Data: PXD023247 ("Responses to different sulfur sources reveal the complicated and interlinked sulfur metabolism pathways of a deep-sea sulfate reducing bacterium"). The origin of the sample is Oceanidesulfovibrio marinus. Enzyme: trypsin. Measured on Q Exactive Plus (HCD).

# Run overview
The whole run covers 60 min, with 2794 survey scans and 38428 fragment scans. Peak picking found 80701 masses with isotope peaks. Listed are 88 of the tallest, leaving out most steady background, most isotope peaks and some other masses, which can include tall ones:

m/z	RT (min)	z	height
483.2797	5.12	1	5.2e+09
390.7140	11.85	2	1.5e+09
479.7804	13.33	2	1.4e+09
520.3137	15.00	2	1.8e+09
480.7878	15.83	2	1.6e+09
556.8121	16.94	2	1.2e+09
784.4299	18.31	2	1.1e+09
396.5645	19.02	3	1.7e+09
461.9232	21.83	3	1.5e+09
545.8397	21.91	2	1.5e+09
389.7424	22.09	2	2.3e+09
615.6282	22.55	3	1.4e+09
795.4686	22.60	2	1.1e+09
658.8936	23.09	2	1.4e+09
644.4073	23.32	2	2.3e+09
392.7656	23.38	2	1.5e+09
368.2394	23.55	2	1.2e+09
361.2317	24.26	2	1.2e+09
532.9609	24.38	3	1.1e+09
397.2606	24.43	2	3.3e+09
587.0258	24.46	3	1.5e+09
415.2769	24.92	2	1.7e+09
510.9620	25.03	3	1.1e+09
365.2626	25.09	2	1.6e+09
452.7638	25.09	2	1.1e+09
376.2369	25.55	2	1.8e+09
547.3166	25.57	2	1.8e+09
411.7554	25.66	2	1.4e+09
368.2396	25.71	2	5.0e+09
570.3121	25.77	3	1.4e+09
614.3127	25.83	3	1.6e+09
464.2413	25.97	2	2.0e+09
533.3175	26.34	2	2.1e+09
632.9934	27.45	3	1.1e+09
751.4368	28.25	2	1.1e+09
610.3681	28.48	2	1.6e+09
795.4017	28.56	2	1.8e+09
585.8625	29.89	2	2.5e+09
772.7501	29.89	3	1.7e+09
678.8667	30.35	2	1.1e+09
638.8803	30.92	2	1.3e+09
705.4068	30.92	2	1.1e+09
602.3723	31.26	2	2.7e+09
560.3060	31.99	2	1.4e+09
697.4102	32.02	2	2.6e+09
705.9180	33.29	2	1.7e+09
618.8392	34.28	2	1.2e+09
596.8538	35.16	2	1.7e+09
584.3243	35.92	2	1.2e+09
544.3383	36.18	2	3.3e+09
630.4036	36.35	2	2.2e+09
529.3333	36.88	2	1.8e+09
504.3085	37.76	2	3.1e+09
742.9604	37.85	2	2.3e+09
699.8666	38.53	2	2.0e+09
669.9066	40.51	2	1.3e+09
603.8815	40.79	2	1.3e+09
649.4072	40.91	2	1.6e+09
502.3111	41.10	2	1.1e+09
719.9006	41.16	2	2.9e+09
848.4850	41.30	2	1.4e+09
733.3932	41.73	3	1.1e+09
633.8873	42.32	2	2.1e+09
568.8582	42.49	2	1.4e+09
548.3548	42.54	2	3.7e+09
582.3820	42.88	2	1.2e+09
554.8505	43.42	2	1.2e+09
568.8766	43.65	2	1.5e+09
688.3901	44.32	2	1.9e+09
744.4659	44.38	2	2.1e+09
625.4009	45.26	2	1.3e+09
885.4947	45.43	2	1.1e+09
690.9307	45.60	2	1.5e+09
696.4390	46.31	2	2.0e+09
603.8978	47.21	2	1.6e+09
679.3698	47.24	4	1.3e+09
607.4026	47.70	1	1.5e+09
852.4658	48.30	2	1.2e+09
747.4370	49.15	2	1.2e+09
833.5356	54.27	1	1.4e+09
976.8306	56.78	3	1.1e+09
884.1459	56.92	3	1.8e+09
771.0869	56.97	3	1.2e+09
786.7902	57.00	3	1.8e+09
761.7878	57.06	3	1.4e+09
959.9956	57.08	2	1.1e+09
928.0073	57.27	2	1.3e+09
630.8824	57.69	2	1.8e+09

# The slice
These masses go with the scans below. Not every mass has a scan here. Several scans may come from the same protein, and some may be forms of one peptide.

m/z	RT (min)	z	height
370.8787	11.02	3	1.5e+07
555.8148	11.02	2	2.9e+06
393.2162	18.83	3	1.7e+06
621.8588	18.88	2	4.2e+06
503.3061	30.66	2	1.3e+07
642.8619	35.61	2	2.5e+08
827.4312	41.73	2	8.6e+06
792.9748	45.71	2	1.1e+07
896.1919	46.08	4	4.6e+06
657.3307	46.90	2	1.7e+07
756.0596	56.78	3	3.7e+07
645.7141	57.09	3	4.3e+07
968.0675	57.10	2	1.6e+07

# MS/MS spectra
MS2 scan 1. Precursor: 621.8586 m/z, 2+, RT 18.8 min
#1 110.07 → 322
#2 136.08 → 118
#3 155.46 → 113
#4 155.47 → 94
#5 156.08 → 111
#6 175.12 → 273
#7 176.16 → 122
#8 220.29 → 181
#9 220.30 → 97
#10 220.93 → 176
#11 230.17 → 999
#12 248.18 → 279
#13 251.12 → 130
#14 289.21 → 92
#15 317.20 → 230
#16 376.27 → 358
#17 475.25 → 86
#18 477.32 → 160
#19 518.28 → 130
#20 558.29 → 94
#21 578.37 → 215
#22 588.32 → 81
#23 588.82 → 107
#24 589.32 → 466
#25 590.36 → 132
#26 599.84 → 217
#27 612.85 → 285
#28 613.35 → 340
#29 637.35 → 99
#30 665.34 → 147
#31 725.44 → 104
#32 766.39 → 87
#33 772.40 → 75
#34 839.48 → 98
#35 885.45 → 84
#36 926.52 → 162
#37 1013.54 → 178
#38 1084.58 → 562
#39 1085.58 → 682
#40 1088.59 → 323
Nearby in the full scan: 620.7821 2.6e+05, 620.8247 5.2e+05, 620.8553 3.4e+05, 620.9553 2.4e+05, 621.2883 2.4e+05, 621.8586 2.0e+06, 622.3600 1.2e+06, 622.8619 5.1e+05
Fragment assignments: 376.27 [y1 +K(tmt)] | 477.32 [y2 +T] | 578.37 [y3 +T] | 725.44 [y4 +F] | 839.48 [y5 +N] | 926.52 [y6 +S] | 317.20 [b1 +(tmt)-S] | 518.28 [b3 +SN] | 665.34 [b4 +F] | 766.39 [b5 +T] | 289.21 [a1] | 637.35 [a4] | 612.85 [prec-H2O++] | 613.35 [prec-NH3++] | 230.17 [whole tag]
Sequence: (tmt)-SSNFTTK(tmt) [0.99]
From: Iron-containing alcohol dehydrogenase (E8L03_11985, A0ABX6NHB5)

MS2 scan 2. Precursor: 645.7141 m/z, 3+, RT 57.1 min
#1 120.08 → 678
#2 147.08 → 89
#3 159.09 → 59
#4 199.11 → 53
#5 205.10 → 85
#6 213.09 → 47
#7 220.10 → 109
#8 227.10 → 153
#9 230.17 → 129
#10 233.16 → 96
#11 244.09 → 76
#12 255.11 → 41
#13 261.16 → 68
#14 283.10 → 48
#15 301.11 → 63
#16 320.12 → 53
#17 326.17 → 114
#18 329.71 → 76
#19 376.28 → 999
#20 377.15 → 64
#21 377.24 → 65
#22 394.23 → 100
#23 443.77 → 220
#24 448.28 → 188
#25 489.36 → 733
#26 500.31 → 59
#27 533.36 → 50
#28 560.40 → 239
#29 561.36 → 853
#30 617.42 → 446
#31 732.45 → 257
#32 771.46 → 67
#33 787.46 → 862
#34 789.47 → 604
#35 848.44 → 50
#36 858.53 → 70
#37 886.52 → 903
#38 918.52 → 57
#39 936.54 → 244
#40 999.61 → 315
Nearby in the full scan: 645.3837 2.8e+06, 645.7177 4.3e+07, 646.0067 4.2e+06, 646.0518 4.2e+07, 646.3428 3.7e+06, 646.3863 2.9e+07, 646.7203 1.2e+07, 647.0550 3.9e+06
Fragment assignments: 376.28 [y1 +K(tmt)] | 489.36 [y2 +I] | 560.40 [y3 +A] | 617.42 [y4 +G] | 732.45 [y5 +N(deam)] | 789.47 [y6 +G] | 936.54 [y7 +F] | 377.24 [b1 +(tmt)-F] | 448.28 [b2 +A] | 561.36 [b3 +I] | 787.46 [b5 +PE] | 886.52 [b6 +V] | 999.61 [b7 +I] | 533.36 [a3] | 858.53 [a6] | 199.11 [int. PE-CO] | 205.10 [int. FG] | 227.10 [int. PE] | 233.16 [int. IF-CO] | 244.09 [int. N(deam)GA] | 261.16 [int. IF] | 301.11 [int. GN(deam)GA] | 320.12 [int. FGN(deam)] | 326.17 [int. PEV] | 377.15 [int. FGN(deam)G] | 120.08 [imm F] | 230.17 [whole tag]
Sequence: (tmt)-FAIPEVIFGN(deam)GAIK(tmt) [0.90]
From: Iron-containing alcohol dehydrogenase (E8L03_11985, A0ABX6NHB5)

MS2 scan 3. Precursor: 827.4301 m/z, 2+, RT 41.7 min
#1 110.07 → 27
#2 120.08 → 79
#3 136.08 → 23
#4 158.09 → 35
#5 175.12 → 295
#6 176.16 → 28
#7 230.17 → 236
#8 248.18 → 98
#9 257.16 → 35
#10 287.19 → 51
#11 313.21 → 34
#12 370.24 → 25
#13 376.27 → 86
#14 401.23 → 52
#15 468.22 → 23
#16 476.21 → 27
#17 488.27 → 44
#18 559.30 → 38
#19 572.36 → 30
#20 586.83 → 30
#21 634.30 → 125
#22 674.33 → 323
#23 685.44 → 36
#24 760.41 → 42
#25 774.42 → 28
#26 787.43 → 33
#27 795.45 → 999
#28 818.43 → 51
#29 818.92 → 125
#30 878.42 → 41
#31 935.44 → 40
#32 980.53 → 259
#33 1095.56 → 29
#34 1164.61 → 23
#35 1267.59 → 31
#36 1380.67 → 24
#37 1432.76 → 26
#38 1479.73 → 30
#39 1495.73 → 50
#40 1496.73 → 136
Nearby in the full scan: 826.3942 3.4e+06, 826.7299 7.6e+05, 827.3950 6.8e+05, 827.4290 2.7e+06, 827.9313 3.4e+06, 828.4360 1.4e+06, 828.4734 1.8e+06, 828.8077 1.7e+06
Fragment assignments: 175.12 [y1 +R] | 572.36 [y5] | 980.53 [y9] | 1095.56 [y10 +N(deam)] | 287.19 [b1 +(tmt)-G] | 401.23 [b2 +N] | 488.27 [b3 +S] | 559.30 [b4 +A] | 674.33 [b5 +N(deam)] | 878.42 [b7 +GF] | 935.44 [b8 +G] | 1267.59 [b11 +FNA] | 1380.67 [b12 +L] | 1479.73 [b13 +V] | 158.09 [y1-NH3] | 257.16 [y2-NH3] | 370.24 [y3-NH3] | 818.43 [prec-H2O++] | 818.92 [prec-NH3++] | 120.08 [imm F] | 230.17 [whole tag]
Sequence: (tmt)-GNSAN(deam)GFGFNALVR [0.99]
From: Porin family protein (DQK91_12955, A0A6P1ZGC4)

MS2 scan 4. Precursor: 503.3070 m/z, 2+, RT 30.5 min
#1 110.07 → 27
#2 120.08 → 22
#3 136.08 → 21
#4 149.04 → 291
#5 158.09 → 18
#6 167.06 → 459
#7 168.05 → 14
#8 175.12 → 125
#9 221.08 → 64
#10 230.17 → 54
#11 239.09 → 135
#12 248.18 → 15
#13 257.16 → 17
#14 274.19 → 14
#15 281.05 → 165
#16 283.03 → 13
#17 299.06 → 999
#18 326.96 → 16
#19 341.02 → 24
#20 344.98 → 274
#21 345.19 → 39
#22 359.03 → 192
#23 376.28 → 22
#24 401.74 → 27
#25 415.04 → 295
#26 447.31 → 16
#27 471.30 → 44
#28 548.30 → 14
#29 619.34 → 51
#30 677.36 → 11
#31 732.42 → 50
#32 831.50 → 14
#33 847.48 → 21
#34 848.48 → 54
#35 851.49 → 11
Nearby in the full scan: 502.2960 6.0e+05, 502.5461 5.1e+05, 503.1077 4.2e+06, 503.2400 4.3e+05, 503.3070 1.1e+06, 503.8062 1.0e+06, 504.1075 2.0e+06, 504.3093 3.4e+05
Compared with scan 3, the neutral mass is about 648.25 Da lighter. Recurring here: scan 3's y1. Shifted by that mass: scan 3's b11 to 619.34 (b4 here), b12 to 732.42 (b5 here), b13 to 831.50 (b6 here).
Fragment assignments: 175.12 [y1 +R] | 274.19 [y2 +V] | 548.30 [b3 +(tmt)-GFN] | 619.34 [b4 +A] | 732.42 [b5 +L] | 831.50 [b6 +V] | 158.09 [y1-NH3] | 257.16 [y2-NH3] | 120.08 [imm F] | 230.17 [whole tag]
Sequence: (tmt)-GFNALVR [0.65]
From: Porin family protein (DQK91_12955, A0A6P1ZGC4), if the peptide is right

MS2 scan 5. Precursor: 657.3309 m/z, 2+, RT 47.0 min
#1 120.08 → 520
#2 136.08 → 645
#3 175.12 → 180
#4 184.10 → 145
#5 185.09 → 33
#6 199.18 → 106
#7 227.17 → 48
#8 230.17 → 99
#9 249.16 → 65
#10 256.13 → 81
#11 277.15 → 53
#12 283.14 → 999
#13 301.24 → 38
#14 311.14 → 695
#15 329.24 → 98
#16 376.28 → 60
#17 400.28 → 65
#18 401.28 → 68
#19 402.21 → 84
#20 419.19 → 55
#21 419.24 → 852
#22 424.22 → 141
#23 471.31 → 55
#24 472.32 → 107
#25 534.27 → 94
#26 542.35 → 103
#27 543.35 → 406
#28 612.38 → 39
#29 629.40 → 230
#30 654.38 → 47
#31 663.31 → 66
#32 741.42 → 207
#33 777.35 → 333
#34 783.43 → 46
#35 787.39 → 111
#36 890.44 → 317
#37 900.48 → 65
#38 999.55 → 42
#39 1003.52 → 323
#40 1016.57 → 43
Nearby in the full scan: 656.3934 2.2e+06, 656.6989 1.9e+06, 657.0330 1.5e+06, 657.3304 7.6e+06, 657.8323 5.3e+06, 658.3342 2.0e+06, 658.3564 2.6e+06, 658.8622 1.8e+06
Fragment assignments: 175.12 [y1 +R] | 419.24 [y3 +PF] | 534.27 [y4 +D] | 663.31 [y5 +E] | 777.35 [y6 +N] | 890.44 [y7 +L] | 1003.52 [y8 +L] | 311.14 [b2 +FY] | 424.22 [b3 +L] | 402.21 [y3-NH3] | 283.14 [a2] | 199.18 [int. LL-CO] | 227.17 [int. LL] | 249.16 [int. YL-CO] | 277.15 [int. YL] | 120.08 [imm F] | 136.08 [imm Y]
Sequence: FYLLNEDPFR [0.99]
From: Porin family protein (DQK91_12955, A0A6P1ZGC4)

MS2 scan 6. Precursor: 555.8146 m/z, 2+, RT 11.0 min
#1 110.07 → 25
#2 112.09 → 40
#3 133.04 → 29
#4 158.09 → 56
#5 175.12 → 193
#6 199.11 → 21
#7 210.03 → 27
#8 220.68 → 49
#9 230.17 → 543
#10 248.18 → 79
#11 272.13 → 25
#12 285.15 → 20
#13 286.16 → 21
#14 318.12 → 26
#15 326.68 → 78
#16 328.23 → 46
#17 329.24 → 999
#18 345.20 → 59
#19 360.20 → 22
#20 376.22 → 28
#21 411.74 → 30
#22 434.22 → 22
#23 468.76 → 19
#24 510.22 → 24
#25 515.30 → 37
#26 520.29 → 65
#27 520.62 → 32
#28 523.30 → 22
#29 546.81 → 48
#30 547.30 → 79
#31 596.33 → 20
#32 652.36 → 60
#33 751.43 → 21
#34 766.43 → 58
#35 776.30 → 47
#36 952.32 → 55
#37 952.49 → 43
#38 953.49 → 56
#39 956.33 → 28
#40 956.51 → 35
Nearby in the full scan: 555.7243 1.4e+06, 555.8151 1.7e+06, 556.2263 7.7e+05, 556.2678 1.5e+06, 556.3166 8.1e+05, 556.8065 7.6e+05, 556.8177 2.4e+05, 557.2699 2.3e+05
Fragment assignments: 175.12 [y1 +R] | 360.20 [y3 +AN] | 596.33 [y5 +HV] | 766.43 [y7 +GL] | 345.20 [b1 +(tmt)-N(deam)] | 515.30 [b3 +GL] | 652.36 [b4 +H] | 326.68 [b4++] | 751.43 [b5 +V] | 376.22 [b5++] | 411.74 [b6++ +A] | 468.76 [b7++ +N] | 158.09 [y1-NH3] | 272.13 [y2-NH3] | 546.81 [prec-H2O++] | 547.30 [prec-NH3++] | 285.15 [int. VAN] | 110.07 [imm H] | 112.09 [imm R-NH3] | 230.17 [whole tag]
Sequence: (tmt)-N(deam)GLHVANR [0.99]
From: Phenylacetate--CoA ligase (DQK91_10110, A0A6P1ZHX6)

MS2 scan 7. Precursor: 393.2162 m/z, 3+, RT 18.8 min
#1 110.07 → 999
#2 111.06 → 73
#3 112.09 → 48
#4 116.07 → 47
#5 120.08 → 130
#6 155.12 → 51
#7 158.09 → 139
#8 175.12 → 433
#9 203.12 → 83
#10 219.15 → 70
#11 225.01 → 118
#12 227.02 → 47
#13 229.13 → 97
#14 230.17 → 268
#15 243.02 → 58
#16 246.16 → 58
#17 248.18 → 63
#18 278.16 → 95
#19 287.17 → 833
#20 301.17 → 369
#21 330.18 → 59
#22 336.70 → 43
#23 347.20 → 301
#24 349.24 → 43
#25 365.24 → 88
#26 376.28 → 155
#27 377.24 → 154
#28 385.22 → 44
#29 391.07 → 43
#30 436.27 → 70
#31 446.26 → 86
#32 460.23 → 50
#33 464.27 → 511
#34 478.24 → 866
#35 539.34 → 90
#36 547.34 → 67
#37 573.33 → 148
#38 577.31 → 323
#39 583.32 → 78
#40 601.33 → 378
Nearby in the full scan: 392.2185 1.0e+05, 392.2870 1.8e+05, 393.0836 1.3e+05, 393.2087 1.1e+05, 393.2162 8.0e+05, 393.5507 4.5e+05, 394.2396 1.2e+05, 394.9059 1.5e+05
Fragment assignments: 175.12 [y1 +R] | 246.16 [y2 +A] | 347.20 [y3 +T] | 478.24 [y4 +M] | 577.31 [y5 +V] | 377.24 [b1 +(tmt)-F] | 464.27 [b2 +S] | 601.33 [b3 +H] | 301.17 [b3++] | 158.09 [y1-NH3] | 229.13 [y2-NH3] | 330.18 [y3-NH3] | 460.23 [y4-H2O] | 446.26 [b2-H2O] | 583.32 [b3-H2O] | 349.24 [a1] | 436.27 [a2] | 573.33 [a3] | 110.07 [imm H] | 112.09 [imm R-NH3] | 120.08 [imm F] | 230.17 [whole tag]
Sequence: (tmt)-FSHVMTAR [0.99]
From: phosphoglycolate phosphatase (DQK91_12025, A0A6P1ZIB3)

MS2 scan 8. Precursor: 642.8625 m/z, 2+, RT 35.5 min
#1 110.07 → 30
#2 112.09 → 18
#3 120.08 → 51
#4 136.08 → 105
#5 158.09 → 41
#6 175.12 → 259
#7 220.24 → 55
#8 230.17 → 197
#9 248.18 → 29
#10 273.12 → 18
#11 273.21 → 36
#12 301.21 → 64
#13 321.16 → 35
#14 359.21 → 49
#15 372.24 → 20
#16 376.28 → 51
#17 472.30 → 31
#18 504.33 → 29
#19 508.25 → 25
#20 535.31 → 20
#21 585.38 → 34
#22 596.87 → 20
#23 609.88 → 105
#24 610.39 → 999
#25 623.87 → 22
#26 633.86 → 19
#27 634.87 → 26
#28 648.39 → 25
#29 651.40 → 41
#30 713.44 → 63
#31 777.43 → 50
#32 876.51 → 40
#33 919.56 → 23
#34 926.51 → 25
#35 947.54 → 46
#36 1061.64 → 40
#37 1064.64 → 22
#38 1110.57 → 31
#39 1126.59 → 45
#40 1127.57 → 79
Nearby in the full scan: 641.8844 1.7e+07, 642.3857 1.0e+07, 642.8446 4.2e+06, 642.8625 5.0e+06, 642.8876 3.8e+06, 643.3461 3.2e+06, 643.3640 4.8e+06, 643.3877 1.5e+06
Fragment assignments: 175.12 [y1 +R] | 926.51 [y7] | 359.21 [b1 +(tmt)-E] | 472.30 [b2 +L] | 585.38 [b3 +L] | 713.44 [b4 +Q] | 876.51 [b5 +Y] | 947.54 [b6 +A] | 158.09 [y1-NH3] | 321.16 [y2-NH3] | 633.86 [prec-H2O++] | 112.09 [imm R-NH3] | 136.08 [imm Y] | 230.17 [whole tag]
Sequence: (tmt)-ELLQYAYR [0.99]
From: Phenylacetate--CoA ligase (DQK91_10110, A0A6P1ZHX6)

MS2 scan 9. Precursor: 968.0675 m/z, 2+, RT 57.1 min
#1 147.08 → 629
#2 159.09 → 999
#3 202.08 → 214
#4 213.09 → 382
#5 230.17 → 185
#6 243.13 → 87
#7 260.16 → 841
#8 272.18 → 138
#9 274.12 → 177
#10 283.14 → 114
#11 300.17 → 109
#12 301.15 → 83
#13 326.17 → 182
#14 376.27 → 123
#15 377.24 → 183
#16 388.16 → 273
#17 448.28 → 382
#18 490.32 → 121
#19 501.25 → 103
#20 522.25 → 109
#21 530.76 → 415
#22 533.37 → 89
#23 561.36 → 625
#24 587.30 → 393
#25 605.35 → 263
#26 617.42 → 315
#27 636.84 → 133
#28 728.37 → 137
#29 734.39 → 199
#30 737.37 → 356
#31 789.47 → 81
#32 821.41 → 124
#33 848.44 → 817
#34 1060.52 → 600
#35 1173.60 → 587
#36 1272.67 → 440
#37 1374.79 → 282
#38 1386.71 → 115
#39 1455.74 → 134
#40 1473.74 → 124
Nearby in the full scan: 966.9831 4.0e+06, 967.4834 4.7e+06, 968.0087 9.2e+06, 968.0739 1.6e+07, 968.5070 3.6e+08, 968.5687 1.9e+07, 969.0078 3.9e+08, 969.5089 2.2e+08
Fragment assignments: 376.27 [y1 +K(tmt)] | 617.42 [y4 +GAI] | 789.47 [y6 +GN(deam)] | 1374.79 [y11] | 377.24 [b1 +(tmt)-F] | 448.28 [b2 +A] | 561.36 [b3 +I] | 533.37 [a3] | 230.17 [whole tag]
Sequence: (tmt)-FAIPEVIFGN(deam)GAIK(tmt) [0.50]
From: Iron-containing alcohol dehydrogenase (E8L03_11985, A0ABX6NHB5), if the peptide is right

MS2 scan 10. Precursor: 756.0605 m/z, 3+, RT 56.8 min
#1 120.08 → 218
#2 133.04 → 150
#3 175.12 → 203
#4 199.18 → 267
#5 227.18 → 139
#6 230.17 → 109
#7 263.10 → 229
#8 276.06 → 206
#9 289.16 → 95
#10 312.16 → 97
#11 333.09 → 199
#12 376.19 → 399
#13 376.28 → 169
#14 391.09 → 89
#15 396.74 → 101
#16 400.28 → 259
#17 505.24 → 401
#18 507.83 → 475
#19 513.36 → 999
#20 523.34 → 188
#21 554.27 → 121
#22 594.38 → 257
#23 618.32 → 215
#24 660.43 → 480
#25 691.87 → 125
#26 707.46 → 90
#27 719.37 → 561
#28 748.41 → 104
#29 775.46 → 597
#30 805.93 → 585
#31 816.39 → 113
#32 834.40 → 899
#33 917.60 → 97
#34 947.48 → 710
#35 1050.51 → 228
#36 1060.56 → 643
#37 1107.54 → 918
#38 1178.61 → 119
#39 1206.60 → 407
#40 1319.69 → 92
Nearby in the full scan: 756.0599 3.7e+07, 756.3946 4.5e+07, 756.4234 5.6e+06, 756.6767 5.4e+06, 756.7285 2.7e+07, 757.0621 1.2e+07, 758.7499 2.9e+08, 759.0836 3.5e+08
Fragment assignments: 175.12 [y1 +R] | 289.16 [y2 +N] | 376.19 [y3 +S] | 505.24 [y4 +E] | 618.32 [y5 +L] | 719.37 [y6 +T] | 834.40 [y7 +D] | 947.48 [y8 +L] | 1060.56 [y9 +L] | 400.28 [b2 +(tmt)-GL] | 513.36 [b3 +I] | 660.43 [b4 +F] | 775.46 [b5 +D] | 1050.51 [b7 +C(cam)D] | 1107.54 [b8 +G] | 1206.60 [b9 +V] | 1319.69 [b10 +L] | 816.39 [y7-H2O] | 1178.61 [a9] | 199.18 [int. LI-CO] | 227.18 [int. LI] | 263.10 [int. FD] | 276.06 [int. DC(cam)] | 333.09 [int. C(cam)DG] | 391.09 [int. DC(cam)D] | 120.08 [imm F] | 133.04 [imm C(cam)] | 230.17 [whole tag]
Sequence: (tmt)-GLIFDC(cam)DGVLLDTLESNR [0.99]
From: phosphoglycolate phosphatase (DQK91_12025, A0A6P1ZIB3)

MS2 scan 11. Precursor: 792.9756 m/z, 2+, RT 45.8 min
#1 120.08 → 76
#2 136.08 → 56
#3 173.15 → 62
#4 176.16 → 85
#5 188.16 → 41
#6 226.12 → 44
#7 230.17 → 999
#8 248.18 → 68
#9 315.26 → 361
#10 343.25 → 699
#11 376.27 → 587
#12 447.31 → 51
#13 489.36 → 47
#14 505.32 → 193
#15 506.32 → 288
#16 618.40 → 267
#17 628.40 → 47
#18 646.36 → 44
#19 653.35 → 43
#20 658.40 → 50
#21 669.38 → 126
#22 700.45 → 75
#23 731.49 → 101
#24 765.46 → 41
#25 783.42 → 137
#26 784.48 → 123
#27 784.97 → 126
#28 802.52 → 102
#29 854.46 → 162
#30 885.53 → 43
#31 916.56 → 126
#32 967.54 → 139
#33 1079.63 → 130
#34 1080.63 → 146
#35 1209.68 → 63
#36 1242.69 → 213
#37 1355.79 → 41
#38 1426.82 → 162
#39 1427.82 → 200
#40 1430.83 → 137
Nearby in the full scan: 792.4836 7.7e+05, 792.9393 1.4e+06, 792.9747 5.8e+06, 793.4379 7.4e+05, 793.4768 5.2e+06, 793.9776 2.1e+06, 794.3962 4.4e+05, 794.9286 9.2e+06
Fragment assignments: 376.27 [y1 +K(tmt)] | 505.32 [y2 +E] | 618.40 [y3 +L] | 731.49 [y4 +I] | 802.52 [y5 +A] | 916.56 [y6 +N] | 1079.63 [y7 +Y] | 1242.69 [y8 +Y] | 343.25 [b1 +(tmt)-I] | 506.32 [b2 +Y] | 669.38 [b3 +Y] | 783.42 [b4 +N] | 854.46 [b5 +A] | 967.54 [b6 +I] | 1080.63 [b7 +L] | 1209.68 [b8 +E] | 315.26 [a1] | 136.08 [imm Y] | 230.17 [whole tag]
Sequence: (tmt)-IYYNAILEK(tmt) [0.99]
From: phosphoglycolate phosphatase (DQK91_12025, A0A6P1ZIB3)

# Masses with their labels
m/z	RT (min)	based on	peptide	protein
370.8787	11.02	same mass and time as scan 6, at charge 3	(tmt)-N(deam)GLHVANR	Phenylacetate--CoA ligase (A0A6P1ZHX6)
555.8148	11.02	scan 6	(tmt)-N(deam)GLHVANR	Phenylacetate--CoA ligase (A0A6P1ZHX6)
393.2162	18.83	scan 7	(tmt)-FSHVMTAR	phosphoglycolate phosphatase (A0A6P1ZIB3)
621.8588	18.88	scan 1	(tmt)-SSNFTTK(tmt)	Iron-containing alcohol dehydrogenase (A0ABX6NHB5)
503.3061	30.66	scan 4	(tmt)-GFNALVR (uncertain)	Porin family protein (A0A6P1ZGC4), if the peptide is right
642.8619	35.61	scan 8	(tmt)-ELLQYAYR	Phenylacetate--CoA ligase (A0A6P1ZHX6)
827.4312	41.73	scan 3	(tmt)-GNSAN(deam)GFGFNALVR	Porin family protein (A0A6P1ZGC4)
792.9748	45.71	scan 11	(tmt)-IYYNAILEK(tmt)	phosphoglycolate phosphatase (A0A6P1ZIB3)
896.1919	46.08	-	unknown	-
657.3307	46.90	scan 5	FYLLNEDPFR	Porin family protein (A0A6P1ZGC4)
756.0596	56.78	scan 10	(tmt)-GLIFDC(cam)DGVLLDTLESNR	phosphoglycolate phosphatase (A0A6P1ZIB3)
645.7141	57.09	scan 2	(tmt)-FAIPEVIFGN(deam)GAIK(tmt)	Iron-containing alcohol dehydrogenase (A0ABX6NHB5)
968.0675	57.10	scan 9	(tmt)-FAIPEVIFGN(deam)GAIK(tmt) (only a guess)	Iron-containing alcohol dehydrogenase (A0ABX6NHB5), if the peptide is right

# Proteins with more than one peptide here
- Scans 1 and 2: 2 peptides of Iron-containing alcohol dehydrogenase (E8L03_11985, A0ABX6NHB5). These scans cover residues 2-22 of its 383 residues. Scan 9 may belong here too.
- Scans 3 and 5: 2 peptides of Porin family protein (DQK91_12955, A0A6P1ZGC4). These scans cover residues 88-111 of its 183 residues. Scan 4 may belong here too.
- Scans 6 and 8: 2 peptides of Phenylacetate--CoA ligase (DQK91_10110, A0A6P1ZHX6). These scans cover residues 32-39 and 256-263 of its 421 residues.
- Scans 7, 10 and 11: 3 peptides of phosphoglycolate phosphatase (DQK91_12025, A0A6P1ZIB3). These scans cover residues 23-49 and 144-151 of its 233 residues.